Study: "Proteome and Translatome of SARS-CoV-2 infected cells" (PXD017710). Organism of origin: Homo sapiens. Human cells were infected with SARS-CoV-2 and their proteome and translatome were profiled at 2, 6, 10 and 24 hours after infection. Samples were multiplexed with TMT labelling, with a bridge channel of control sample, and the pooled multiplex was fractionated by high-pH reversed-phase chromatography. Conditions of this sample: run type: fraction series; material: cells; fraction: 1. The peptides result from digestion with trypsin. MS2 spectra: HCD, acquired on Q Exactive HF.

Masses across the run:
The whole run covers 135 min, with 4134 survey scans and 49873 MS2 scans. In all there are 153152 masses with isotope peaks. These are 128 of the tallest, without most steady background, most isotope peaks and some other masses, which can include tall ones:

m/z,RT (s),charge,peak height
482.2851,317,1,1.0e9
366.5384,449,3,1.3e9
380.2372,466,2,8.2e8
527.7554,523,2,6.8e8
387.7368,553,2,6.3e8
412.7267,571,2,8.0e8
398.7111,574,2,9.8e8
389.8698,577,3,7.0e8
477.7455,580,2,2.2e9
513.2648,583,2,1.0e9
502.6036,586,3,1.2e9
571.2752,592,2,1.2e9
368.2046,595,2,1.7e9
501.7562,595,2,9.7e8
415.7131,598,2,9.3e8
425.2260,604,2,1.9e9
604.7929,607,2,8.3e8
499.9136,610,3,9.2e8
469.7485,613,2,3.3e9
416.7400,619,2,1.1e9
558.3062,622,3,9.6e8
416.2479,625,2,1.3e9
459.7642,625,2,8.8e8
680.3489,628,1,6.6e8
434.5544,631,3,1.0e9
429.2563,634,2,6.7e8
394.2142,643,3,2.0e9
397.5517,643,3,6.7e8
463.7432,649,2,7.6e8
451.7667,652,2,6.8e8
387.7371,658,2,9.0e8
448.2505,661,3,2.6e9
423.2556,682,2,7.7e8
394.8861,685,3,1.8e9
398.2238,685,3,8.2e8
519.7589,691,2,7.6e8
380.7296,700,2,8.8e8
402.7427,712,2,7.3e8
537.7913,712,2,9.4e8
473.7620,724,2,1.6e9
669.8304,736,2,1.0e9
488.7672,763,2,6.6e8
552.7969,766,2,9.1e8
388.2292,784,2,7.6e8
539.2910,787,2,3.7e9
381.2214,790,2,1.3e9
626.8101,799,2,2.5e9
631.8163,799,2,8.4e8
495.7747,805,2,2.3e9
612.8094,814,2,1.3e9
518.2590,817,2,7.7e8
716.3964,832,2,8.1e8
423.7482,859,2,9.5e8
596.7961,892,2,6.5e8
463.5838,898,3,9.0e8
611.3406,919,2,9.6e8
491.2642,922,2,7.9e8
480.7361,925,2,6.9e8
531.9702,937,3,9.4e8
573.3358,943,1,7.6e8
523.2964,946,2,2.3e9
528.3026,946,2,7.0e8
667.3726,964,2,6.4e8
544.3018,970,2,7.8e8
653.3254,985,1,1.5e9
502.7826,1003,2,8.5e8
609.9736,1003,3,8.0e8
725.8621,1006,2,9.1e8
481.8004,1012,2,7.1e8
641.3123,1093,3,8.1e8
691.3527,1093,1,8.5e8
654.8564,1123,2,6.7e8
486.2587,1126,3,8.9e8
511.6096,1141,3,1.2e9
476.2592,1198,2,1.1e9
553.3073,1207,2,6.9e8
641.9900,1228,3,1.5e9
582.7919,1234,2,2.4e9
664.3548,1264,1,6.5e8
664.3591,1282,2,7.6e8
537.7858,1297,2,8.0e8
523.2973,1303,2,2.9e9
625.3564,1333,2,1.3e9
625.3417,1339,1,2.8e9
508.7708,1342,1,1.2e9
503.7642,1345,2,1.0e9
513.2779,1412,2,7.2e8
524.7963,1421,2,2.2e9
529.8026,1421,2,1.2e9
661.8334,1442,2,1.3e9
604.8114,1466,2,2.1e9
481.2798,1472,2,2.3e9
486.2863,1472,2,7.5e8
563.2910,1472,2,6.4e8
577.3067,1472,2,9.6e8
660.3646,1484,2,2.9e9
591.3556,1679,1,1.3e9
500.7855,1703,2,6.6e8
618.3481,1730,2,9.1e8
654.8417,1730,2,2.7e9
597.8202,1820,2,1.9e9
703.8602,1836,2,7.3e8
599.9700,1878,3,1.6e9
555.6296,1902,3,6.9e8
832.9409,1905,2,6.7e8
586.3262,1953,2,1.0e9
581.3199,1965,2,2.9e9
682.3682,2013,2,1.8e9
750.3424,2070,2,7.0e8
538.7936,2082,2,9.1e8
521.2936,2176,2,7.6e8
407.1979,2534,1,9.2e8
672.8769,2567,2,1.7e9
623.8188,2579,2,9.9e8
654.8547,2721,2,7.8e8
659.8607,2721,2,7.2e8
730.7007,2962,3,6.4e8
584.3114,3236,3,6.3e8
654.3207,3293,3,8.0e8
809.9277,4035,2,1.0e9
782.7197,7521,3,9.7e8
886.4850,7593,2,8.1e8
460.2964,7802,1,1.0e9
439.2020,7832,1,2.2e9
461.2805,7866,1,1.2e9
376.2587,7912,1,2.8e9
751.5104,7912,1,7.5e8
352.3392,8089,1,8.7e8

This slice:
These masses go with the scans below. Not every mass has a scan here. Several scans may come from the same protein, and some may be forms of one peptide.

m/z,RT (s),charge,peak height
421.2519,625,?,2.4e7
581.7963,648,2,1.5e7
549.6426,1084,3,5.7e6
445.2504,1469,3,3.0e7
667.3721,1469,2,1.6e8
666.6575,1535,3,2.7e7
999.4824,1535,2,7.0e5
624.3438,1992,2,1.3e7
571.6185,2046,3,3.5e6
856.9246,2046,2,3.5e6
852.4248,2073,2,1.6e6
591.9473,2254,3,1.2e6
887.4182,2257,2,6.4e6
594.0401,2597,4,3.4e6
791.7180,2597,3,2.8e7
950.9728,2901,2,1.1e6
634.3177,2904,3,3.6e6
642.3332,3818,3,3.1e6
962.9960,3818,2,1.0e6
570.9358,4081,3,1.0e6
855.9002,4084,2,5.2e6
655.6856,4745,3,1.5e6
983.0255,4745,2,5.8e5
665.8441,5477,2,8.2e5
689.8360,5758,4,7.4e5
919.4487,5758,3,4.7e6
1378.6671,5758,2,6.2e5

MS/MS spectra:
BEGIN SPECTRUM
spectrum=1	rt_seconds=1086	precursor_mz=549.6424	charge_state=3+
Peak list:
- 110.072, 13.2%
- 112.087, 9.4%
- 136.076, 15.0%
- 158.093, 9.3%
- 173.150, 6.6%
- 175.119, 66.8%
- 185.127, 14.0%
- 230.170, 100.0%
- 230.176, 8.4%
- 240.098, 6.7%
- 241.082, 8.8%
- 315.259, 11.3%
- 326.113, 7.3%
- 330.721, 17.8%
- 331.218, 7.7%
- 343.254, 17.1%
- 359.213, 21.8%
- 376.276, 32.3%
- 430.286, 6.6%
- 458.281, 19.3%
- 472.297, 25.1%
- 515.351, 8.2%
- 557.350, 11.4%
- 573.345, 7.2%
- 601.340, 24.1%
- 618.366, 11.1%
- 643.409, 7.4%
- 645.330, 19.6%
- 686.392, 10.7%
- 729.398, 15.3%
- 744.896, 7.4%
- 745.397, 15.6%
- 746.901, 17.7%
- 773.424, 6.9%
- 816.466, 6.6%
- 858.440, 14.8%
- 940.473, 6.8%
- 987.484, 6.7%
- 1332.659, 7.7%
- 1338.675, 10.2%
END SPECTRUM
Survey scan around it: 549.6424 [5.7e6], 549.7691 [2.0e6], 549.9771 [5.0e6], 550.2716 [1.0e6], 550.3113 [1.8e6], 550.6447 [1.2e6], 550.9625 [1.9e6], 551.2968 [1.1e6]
What it could be: {"(tmt)-IEEQEEQRK(tmt)": "99%"}
Peak annotations:
mz,ion
230.17,tag ion
376.28,y1
472.30,b2
601.34,b3
330.72,y3 2+
343.25,b1
729.40,b4
858.44,b5
315.26,a1
112.09,immonium R-NH3
515.35,y2-NH3
643.41,y3-NH3
573.35,a3
987.48,b6

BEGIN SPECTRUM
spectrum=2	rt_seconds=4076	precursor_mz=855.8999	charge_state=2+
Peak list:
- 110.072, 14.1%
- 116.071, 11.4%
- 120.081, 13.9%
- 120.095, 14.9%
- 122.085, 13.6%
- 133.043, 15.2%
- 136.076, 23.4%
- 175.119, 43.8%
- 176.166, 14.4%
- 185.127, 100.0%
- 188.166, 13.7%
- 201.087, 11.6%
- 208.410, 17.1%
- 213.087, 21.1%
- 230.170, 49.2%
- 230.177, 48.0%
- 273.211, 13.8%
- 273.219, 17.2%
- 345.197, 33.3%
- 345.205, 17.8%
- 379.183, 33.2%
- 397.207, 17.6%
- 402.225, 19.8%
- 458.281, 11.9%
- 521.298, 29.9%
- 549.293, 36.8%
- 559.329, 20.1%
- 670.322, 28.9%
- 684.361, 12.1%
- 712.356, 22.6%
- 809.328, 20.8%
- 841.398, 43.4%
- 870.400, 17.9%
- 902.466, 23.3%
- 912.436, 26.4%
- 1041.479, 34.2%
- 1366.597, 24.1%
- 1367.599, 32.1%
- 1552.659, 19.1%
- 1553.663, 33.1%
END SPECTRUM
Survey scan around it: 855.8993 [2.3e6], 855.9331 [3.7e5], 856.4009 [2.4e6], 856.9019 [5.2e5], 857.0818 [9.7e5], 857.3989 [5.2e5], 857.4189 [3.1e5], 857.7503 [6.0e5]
What it could be: {"(tmt)-DITVEDMNEMER": "90%"}
Peak annotations:
mz,ion
230.17,tag ion
175.12,y1
345.20,b1
1367.60,y11 M+1
1366.60,y11
902.47,b6
809.33,y6
559.33,b3
458.28,b2

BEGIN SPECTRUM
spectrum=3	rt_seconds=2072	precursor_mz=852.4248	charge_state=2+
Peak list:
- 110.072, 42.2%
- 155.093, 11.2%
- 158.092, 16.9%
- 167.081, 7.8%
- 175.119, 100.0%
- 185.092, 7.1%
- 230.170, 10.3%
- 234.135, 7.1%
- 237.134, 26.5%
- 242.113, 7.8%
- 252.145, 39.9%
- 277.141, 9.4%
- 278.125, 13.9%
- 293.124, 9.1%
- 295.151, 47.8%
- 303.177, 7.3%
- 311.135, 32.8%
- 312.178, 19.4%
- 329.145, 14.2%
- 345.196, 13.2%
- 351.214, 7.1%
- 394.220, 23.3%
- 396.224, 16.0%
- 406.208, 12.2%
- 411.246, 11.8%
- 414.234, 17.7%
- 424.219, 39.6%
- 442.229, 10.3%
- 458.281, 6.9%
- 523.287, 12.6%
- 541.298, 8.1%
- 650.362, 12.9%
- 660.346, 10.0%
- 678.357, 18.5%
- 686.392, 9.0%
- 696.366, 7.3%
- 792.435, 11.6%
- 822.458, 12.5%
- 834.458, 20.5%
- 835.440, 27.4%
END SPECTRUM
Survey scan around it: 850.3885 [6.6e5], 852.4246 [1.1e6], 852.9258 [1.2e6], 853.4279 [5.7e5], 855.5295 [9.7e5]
What it could be: {"(tmt)-DLLDNQSQEEQR": "90%"}
Peak annotations:
mz,ion
175.12,y1
158.09,y1-NH3
345.20,b1
230.17,tag ion
686.39,b4
303.18,y2
458.28,b2

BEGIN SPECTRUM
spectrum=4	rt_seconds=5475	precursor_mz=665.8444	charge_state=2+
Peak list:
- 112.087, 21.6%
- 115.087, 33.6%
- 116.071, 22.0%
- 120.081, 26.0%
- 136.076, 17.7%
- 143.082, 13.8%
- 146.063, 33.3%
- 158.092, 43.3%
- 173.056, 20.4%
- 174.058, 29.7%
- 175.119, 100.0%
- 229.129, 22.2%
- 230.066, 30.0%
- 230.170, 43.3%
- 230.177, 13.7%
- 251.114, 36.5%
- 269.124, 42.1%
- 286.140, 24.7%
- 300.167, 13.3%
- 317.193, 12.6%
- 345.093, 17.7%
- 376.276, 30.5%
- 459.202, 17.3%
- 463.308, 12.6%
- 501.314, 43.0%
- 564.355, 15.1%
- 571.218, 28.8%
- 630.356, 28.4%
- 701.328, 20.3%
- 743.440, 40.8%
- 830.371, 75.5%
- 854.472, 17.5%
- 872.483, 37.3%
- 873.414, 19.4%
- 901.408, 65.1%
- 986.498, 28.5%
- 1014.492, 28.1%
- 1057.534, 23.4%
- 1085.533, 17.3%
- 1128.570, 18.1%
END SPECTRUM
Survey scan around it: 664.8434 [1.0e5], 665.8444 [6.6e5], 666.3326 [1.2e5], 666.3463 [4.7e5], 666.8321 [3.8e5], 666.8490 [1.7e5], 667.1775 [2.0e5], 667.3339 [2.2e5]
What it could be: {"(ac)-MERELEALAAR": "99%"}
Peak annotations:
mz,ion
175.12,y1
830.37,b6
901.41,b7
158.09,y1-NH3
501.31,y5
743.44,y7
872.48,y8
115.09,internal AA-CO
146.06,a1
174.06,b1
571.22,b4-NH3
986.50,a8
630.36,y6
1014.49,b8
1057.53,a9
229.13,y2-NH3
112.09,immonium R-NH3
701.33,b5
873.41,a7
854.47,y8-H2O
459.20,b3
1085.53,b9
143.08,internal AA
300.17,y3-NH3
317.19,y3

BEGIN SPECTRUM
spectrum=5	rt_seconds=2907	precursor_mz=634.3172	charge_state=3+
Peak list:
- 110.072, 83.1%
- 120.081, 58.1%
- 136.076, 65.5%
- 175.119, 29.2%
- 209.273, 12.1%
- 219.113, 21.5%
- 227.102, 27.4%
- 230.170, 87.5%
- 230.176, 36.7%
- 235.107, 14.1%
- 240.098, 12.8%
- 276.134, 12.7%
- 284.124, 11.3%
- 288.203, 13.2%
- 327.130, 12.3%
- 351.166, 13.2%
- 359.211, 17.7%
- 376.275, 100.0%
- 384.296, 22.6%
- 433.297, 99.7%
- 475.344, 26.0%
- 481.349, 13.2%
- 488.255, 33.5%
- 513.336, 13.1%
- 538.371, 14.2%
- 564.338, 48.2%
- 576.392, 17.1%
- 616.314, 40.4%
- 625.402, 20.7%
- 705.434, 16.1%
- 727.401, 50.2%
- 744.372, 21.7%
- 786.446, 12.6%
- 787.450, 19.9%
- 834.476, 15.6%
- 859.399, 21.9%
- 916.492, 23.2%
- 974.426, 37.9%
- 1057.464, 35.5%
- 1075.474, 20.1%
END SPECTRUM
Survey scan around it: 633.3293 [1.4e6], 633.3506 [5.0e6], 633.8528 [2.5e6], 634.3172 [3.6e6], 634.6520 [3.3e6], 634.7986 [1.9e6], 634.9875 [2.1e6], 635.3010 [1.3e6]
What it could be: {"(tmt)-EEQQDDTVYMGK(tmt)": "99%"}
Peak annotations:
mz,ion
376.28,y1
433.30,y2
230.17,tag ion
136.08,immonium Y
727.40,y4
564.34,y3
616.31,b3
974.43,b6
1057.46,b7-H2O
488.26,b2
859.40,b5
744.37,b4
1075.47,b7
359.21,b1

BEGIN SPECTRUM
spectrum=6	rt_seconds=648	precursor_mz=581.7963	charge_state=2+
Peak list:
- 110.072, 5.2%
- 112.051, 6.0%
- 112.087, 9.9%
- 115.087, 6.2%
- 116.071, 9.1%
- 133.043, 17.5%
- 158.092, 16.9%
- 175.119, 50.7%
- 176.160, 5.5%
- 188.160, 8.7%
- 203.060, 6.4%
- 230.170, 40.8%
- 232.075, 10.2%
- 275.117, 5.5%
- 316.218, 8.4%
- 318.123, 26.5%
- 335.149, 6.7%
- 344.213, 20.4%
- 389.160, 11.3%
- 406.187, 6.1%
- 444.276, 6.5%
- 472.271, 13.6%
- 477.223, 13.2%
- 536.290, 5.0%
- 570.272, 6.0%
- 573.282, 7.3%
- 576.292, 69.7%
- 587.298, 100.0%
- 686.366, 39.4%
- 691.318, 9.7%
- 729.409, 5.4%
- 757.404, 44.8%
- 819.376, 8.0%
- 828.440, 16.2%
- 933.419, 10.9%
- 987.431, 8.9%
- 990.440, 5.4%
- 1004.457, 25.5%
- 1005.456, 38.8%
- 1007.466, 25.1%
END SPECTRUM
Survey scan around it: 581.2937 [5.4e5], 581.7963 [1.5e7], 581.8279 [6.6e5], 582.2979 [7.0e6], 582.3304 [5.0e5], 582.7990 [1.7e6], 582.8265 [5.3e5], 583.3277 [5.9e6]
What it could be: {"(tmt)-NQDVAAC(cam)R": "99%"}
Peak annotations:
mz,ion
587.30,b3
576.29,y5
175.12,y1
757.40,b5
230.17,tag ion
686.37,b4
318.12,y2-NH3
344.21,b1
133.04,immonium C(cam)
158.09,y1-NH3
828.44,b6
472.27,b2
477.22,y4
389.16,y3-NH3
232.08,internal AC(cam)
112.09,immonium R-NH3
691.32,y6
316.22,a1
819.38,y7
573.28,p-NH3 2+
335.15,y2
444.28,a2
406.19,y3
570.27,b3-NH3
729.41,a5

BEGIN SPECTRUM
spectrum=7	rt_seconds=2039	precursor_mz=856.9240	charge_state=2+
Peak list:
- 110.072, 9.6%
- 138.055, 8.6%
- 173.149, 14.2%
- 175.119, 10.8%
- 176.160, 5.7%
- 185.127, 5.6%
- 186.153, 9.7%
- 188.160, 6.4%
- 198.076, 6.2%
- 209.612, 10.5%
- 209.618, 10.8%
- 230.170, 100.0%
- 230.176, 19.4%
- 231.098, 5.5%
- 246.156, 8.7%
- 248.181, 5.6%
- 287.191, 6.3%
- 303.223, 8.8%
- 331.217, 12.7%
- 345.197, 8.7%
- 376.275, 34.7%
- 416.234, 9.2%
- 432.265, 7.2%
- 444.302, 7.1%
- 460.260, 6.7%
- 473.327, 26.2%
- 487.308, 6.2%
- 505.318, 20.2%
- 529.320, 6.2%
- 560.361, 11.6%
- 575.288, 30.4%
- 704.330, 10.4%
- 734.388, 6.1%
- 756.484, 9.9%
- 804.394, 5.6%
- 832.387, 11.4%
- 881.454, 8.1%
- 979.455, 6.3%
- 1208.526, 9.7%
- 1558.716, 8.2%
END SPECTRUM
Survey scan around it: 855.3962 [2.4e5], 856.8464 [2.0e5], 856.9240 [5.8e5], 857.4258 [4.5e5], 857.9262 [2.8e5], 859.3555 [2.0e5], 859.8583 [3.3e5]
What it could be: {"(tmt)-TEDEQFNDEK(tmt)": "99%"}
Peak annotations:
mz,ion
230.17,tag ion
376.28,y1
575.29,b3
505.32,y2
331.22,b1
832.39,b5
704.33,b4
1208.53,b8
303.22,a1
881.45,y5
432.27,a2
460.26,b2
979.46,b6
487.31,y2-H2O
734.39,y4
804.39,a5

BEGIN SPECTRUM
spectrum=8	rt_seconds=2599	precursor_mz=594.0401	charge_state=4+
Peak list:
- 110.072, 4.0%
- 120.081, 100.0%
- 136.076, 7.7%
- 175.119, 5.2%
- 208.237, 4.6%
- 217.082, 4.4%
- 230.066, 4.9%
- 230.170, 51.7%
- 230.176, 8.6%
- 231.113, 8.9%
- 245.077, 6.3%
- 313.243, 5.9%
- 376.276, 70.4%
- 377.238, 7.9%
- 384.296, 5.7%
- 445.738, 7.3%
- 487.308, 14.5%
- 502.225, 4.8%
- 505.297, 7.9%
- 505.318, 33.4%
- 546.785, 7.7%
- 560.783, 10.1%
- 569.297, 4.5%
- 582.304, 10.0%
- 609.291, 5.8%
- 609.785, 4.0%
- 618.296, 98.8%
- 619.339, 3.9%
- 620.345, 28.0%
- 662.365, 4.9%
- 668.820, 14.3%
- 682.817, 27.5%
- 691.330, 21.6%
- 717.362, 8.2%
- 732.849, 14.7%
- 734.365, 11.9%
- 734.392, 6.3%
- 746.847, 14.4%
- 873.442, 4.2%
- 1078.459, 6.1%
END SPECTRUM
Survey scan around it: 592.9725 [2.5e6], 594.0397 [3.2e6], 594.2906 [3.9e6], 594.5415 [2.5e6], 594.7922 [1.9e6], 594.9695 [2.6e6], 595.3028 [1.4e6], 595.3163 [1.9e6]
Relative to scan 7, the neutral mass is about 660.30 Da heavier. Recurring here: scan 7's y1, y2 and y4.
What it could be: {"(tmt)-FQNDRTEDEQFNDEK(tmt)": "99%"}
Peak annotations:
mz,ion
120.08,immonium F
618.30,b8 2+
376.28,y1
230.17,tag ion
505.32,y2
620.35,y3
682.82,b9 2+
487.31,y2-H2O
746.85,b10 2+
734.37,b4
560.78,b7 2+
717.36,y4-NH3
505.30,b2
377.24,b1
445.74,b5 2+
734.39,y4
245.08,internal ED
609.29,b8-H2O 2+
502.23,internal DRTE
217.08,internal ED-CO
873.44,b5-NH3
609.79,b8-NH3 2+
619.34,b3

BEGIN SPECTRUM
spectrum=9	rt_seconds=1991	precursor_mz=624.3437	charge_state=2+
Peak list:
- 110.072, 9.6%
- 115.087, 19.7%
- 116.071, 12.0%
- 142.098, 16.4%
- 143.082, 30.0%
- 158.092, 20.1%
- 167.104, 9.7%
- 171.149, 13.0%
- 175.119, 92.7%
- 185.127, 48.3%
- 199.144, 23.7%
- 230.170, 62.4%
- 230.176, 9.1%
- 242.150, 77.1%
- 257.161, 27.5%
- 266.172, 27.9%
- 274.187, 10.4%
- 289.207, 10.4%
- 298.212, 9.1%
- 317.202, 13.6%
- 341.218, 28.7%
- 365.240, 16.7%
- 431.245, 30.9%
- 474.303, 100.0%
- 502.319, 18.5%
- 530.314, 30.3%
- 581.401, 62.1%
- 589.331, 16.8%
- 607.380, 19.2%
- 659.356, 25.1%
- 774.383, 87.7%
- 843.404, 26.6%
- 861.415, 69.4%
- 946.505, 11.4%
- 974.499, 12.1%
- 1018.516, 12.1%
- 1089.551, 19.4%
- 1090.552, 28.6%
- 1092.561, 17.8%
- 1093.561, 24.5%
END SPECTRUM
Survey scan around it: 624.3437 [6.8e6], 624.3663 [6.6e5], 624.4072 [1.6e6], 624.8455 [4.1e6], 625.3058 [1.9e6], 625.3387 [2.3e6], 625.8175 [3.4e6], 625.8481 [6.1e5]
What it could be: {"(tmt)-SNVEDSIVR": "99%"}
Peak annotations:
mz,ion
474.30,y4
175.12,y1
774.38,b5
861.42,b6
230.17,tag ion
431.25,b2
530.31,b3
257.16,y2-NH3
843.40,b6-H2O
659.36,b4
158.09,y1-NH3
502.32,a3
589.33,y5
317.20,b1
974.50,b7
946.51,a7
289.21,a1
274.19,y2

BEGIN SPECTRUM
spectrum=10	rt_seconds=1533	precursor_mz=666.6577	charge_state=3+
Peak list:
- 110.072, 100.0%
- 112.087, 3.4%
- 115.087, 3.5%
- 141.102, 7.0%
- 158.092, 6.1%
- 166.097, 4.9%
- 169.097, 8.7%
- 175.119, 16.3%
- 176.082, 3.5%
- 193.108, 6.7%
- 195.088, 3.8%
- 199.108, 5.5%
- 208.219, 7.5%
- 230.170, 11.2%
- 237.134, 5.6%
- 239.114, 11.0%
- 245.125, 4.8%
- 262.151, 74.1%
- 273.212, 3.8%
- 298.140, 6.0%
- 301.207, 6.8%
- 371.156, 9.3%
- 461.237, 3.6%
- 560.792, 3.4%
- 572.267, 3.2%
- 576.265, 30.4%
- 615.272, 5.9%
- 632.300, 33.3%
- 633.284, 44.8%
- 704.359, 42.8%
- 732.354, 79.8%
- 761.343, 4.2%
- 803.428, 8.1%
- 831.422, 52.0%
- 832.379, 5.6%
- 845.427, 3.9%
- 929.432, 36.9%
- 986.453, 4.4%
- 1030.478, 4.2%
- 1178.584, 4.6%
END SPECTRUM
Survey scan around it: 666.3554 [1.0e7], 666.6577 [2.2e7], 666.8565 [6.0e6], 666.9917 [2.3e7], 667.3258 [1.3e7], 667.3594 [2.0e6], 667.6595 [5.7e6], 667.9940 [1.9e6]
What it could be: {"(tmt)-AC(cam)DGVVHTPAEPTGDSR": "99%"}
Peak annotations:
mz,ion
110.07,immonium H
732.35,b5
262.15,y2
831.42,b6
633.28,b4
704.36,a5
929.43,y9
632.30,y6
576.27,b3
175.12,y1
230.17,tag ion
239.11,internal HT
371.16,internal PTGD
169.10,internal PA
803.43,a6
141.10,internal PA-CO
301.21,b1
158.09,y1-NH3
298.14,internal PAE
615.27,b4-H2O
832.38,y8
237.13,internal VH
199.11,internal TP
245.13,y2-NH3
761.34,y7
1030.48,y10
273.21,a1
461.24,b2
112.09,immonium R-NH3

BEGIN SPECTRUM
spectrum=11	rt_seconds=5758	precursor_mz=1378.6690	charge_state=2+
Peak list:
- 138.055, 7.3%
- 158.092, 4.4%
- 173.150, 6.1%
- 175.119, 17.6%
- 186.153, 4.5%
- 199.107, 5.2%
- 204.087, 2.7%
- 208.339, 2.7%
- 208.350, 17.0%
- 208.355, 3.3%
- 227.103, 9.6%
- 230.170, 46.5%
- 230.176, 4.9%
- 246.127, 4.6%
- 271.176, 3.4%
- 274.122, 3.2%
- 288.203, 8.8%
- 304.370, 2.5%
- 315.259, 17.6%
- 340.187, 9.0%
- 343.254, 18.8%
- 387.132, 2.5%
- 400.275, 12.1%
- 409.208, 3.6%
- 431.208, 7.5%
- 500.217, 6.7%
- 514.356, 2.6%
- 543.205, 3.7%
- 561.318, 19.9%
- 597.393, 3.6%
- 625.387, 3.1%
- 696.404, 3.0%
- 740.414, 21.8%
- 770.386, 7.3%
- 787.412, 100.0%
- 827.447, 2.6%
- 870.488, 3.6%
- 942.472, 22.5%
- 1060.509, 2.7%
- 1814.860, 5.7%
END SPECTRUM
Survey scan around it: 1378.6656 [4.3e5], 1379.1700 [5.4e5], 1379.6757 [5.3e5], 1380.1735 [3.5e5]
What it could be: {"(tmt)-LGPQDSDPTEANLESADPELC(cam)IR": "99%"}
Peak annotations:
mz,ion
787.41,y6
230.17,tag ion
942.47,b7
740.41,b5
561.32,y4
343.25,b1
175.12,y1
315.26,a1
400.28,b2
227.10,internal PE
340.19,internal PEL
288.20,y2
431.21,y3-NH3
770.39,y6-NH3
500.22,internal PELC(cam)
1814.86,y16
199.11,internal PT
246.13,internal LC(cam)-CO
158.09,y1-NH3
543.21,internal PQDSD
597.39,a4
271.18,y2-NH3
274.12,internal LC(cam)
625.39,b4
1060.51,y9
827.45,b6

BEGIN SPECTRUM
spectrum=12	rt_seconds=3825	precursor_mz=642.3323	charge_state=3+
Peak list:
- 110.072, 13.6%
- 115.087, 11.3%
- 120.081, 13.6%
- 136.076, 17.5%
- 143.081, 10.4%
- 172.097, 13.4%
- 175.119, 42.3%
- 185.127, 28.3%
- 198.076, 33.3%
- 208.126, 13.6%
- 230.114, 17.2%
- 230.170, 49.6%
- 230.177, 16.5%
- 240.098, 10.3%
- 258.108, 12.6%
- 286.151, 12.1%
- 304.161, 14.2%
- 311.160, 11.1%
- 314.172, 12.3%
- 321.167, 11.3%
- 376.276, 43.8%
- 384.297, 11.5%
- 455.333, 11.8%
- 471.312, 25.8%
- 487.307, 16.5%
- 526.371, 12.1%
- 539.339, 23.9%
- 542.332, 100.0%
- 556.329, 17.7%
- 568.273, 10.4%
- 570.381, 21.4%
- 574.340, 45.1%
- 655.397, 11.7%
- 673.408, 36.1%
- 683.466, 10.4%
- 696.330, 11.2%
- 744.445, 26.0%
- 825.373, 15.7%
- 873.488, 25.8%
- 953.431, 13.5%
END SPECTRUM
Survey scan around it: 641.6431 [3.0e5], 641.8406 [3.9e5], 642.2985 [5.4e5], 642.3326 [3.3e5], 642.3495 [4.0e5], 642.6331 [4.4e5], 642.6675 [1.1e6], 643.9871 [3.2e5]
What it could be: {"(tmt)-VSASVAEVQEQYTER": "99%"}
Peak annotations:
mz,ion
230.17,tag ion
574.34,b4
175.12,y1
673.41,b5
744.45,b6
873.49,b7
556.33,b4-H2O
136.08,immonium Y
487.31,b3
825.37,y6
304.16,y2
953.43,y7
286.15,y2-H2O
655.40,b5-H2O
696.33,y5
568.27,y4

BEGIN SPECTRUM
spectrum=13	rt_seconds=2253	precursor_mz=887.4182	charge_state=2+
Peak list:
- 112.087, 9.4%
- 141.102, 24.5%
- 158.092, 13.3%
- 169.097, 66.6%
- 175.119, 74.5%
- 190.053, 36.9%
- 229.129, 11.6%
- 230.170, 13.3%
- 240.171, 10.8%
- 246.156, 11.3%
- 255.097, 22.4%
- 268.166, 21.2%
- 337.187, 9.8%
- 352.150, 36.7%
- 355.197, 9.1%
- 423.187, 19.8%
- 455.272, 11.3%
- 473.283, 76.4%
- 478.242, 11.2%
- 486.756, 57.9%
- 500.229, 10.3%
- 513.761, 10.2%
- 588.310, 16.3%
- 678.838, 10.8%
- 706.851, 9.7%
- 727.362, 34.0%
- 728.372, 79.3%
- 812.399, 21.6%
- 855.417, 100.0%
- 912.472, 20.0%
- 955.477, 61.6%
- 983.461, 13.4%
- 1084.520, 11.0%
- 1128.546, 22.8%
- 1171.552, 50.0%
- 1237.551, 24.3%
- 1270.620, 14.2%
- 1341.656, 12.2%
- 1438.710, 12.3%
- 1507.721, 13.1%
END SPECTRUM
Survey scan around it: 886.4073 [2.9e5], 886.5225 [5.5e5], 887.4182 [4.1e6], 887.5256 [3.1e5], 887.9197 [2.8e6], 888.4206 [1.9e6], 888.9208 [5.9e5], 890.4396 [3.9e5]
What it could be: {"(ac)-M(ox)EPAVSEPMRDQVAR": "99%"}
Peak annotations:
mz,ion
855.42,p-CH4SO 2+
728.37,y13 2+
473.28,y4
175.12,y1
169.10,internal PA
955.48,y8-NH3
486.76,y8 2+
1171.55,y10-NH3
190.05,b1
352.15,b3-CH4SO
141.10,internal PA-CO
1237.55,b11-CH4SO
255.10,b2-CH4SO
268.17,internal PAV
423.19,b4-CH4SO
588.31,y5
1270.62,y11-NH3
158.09,y1-NH3
1438.71,y13-NH3
1341.66,y12-NH3
229.13,y2-NH3
455.27,y4-H2O
246.16,y2
478.24,y8-NH3 2+
1084.52,y9-NH3
500.23,internal PMRD
112.09,immonium R-NH3
355.20,internal PAVS

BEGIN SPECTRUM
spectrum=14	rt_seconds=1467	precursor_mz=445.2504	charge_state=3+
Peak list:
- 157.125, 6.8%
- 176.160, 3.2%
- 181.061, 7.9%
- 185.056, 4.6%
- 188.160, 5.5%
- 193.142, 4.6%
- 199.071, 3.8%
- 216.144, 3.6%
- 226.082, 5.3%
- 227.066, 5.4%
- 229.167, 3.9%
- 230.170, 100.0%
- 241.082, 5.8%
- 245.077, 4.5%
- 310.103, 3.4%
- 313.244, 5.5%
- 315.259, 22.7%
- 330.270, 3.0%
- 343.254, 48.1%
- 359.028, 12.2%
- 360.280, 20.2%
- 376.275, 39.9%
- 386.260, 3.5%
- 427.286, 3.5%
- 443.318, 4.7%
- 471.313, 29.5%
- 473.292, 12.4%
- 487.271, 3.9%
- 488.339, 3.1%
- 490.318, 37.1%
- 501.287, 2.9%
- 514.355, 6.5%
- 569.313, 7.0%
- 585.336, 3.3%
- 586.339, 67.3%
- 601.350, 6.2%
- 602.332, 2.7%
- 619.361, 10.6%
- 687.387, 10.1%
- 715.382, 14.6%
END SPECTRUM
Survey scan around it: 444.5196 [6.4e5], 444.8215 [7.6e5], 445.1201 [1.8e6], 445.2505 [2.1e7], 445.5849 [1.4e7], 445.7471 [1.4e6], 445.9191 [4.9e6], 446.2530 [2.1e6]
What it could be: {"(tmt)-IQDEENK(tmt)": "99%"}
Peak annotations:
mz,ion
230.17,tag ion
586.34,b3
343.25,b1
376.28,y1
490.32,y2
471.31,b2
315.26,a1
715.38,b4
473.29,y2-NH3
619.36,y3
687.39,a4
569.31,b3-NH3
601.35,y3-H2O
227.07,internal DE-H2O
443.32,a2
245.08,internal DE
602.33,y3-NH3

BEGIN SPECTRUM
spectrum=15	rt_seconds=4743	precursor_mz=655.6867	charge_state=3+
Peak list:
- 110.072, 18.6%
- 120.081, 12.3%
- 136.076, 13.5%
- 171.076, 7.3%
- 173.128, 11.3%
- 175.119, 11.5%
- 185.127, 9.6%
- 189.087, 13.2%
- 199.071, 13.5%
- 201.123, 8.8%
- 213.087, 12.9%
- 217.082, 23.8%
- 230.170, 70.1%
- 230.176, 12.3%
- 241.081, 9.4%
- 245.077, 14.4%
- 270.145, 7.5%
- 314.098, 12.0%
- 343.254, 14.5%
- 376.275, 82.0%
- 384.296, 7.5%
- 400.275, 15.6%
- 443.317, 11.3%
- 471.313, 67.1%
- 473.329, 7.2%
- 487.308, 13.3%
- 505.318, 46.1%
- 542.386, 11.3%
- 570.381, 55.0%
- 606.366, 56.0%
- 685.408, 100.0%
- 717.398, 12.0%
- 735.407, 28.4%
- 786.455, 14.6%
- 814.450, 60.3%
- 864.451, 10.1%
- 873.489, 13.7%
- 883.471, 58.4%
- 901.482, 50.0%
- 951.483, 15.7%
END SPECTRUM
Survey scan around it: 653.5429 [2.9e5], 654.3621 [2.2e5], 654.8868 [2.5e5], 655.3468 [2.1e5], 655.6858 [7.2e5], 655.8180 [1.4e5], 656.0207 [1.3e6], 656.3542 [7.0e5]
What it could be: {"(tmt)-LGAVDESLSEETQ(deam)K(tmt)": "99%"}
Peak annotations:
mz,ion
685.41,b5
376.28,y1
230.17,tag ion
471.31,b3
814.45,b6
883.47,b7-H2O
606.37,y3
570.38,b4
901.48,b7
505.32,y2
735.41,y4
217.08,internal ES
951.48,y6
400.28,b2
786.46,a6
343.25,b1
245.08,internal DE
873.49,a7
199.07,internal ES-H2O
487.31,y2-H2O
189.09,internal ES-CO
717.40,y4-H2O
443.32,a3
542.39,a4
173.13,internal SL-CO
864.45,y5
201.12,internal SL

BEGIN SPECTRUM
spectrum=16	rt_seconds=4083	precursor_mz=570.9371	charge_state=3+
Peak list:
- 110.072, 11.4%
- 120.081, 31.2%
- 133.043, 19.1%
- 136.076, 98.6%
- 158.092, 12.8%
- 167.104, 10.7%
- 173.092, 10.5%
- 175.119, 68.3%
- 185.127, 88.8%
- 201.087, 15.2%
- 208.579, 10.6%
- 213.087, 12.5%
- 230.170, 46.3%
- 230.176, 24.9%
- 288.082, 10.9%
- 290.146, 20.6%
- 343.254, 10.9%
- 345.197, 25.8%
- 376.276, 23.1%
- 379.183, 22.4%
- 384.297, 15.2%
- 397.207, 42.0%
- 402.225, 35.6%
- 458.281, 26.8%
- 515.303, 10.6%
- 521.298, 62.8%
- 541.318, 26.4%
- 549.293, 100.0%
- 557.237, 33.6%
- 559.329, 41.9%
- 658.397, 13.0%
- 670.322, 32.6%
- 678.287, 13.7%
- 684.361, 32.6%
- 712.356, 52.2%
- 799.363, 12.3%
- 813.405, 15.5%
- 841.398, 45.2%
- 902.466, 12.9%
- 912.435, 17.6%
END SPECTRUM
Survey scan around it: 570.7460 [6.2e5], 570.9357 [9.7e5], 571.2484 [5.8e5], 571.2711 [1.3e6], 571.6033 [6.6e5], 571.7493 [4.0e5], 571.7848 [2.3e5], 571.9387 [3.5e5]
Same neutral mass as scan 2, at another charge and at about the same time. Shared peaks include that scan's b1, b2, b3, b6 and y1.
What it could be: {"(tmt)-DITVEDMNEMER": "99%"}
Peak annotations:
mz,ion
175.12,y1
230.17,tag ion
559.33,b3
458.28,b2
541.32,b3-H2O
345.20,b1
678.29,y5
658.40,b4
902.47,b6
158.09,y1-NH3

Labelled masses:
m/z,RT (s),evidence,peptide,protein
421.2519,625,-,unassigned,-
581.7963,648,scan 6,(tmt)-NQDVAAC(cam)R,C2orf72
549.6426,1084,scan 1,(tmt)-IEEQEEQRK(tmt),EIF4G3
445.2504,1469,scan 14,(tmt)-IQDEENK(tmt),ERO1A
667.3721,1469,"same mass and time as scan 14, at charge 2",(tmt)-IQDEENK(tmt),ERO1A
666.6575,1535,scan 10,(tmt)-AC(cam)DGVVHTPAEPTGDSR,C2orf72
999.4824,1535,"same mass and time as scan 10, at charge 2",(tmt)-AC(cam)DGVVHTPAEPTGDSR,C2orf72
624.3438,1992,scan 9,(tmt)-SNVEDSIVR,CUL5
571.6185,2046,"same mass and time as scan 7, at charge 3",(tmt)-TEDEQFNDEK(tmt),CAB39
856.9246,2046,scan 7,(tmt)-TEDEQFNDEK(tmt),CAB39
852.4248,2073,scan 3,(tmt)-DLLDNQSQEEQR,EIF4G3
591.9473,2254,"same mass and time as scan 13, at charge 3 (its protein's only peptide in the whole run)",(ac)-M(ox)EPAVSEPMRDQVAR,NSDHL (rests on one peptide)
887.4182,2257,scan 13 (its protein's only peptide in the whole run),(ac)-M(ox)EPAVSEPMRDQVAR,NSDHL (rests on one peptide)
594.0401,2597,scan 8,(tmt)-FQNDRTEDEQFNDEK(tmt),CAB39
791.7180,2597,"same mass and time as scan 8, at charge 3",(tmt)-FQNDRTEDEQFNDEK(tmt),CAB39
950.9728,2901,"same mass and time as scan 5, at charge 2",(tmt)-EEQQDDTVYMGK(tmt),DCTN1
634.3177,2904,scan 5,(tmt)-EEQQDDTVYMGK(tmt),DCTN1
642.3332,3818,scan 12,(tmt)-VSASVAEVQEQYTER,INF2
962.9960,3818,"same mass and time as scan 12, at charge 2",(tmt)-VSASVAEVQEQYTER,INF2
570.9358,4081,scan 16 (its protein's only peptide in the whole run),(tmt)-DITVEDMNEMER,CCNYL1 (rests on one peptide)
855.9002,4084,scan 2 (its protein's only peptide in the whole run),(tmt)-DITVEDMNEMER,CCNYL1 (rests on one peptide)
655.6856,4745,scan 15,(tmt)-LGAVDESLSEETQ(deam)K(tmt),ERO1A
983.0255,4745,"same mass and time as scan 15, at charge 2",(tmt)-LGAVDESLSEETQ(deam)K(tmt),ERO1A
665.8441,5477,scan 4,(ac)-MERELEALAAR,C2orf72
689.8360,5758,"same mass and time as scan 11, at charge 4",(tmt)-LGPQDSDPTEANLESADPELC(cam)IR,INF2
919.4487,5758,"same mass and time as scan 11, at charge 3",(tmt)-LGPQDSDPTEANLESADPELC(cam)IR,INF2
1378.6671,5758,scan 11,(tmt)-LGPQDSDPTEANLESADPELC(cam)IR,INF2

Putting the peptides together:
- Scans 1 and 3: 2 peptides of Eukaryotic translation initiation factor 4 gamma 3 (EIF4G3, O43432). These scans cover residues 1005-1013 and 1159-1170 of its 1585 residues.
- Scans 4, 6 and 10: 3 peptides of Uncharacterized protein C2orf72 (C2orf72, A6NCS6). These scans cover residues 1-11, 238-245 and 279-295 of its 295 residues.
- Scans 7 and 8: 2 peptides of Calcium-binding protein 39 (CAB39, Q9Y376). These scans cover residues 309-323 of its 341 residues.
- Scans 11 and 12: 2 peptides of Inverted formin-2 (INF2, Q27J81). These scans cover residues 18-40 and 854-868 of its 1249 residues.
- Scans 14 and 15: 2 peptides of ERO1-like protein alpha (ERO1A, Q96HE7). These scans cover residues 137-150 and 335-341 of its 468 residues.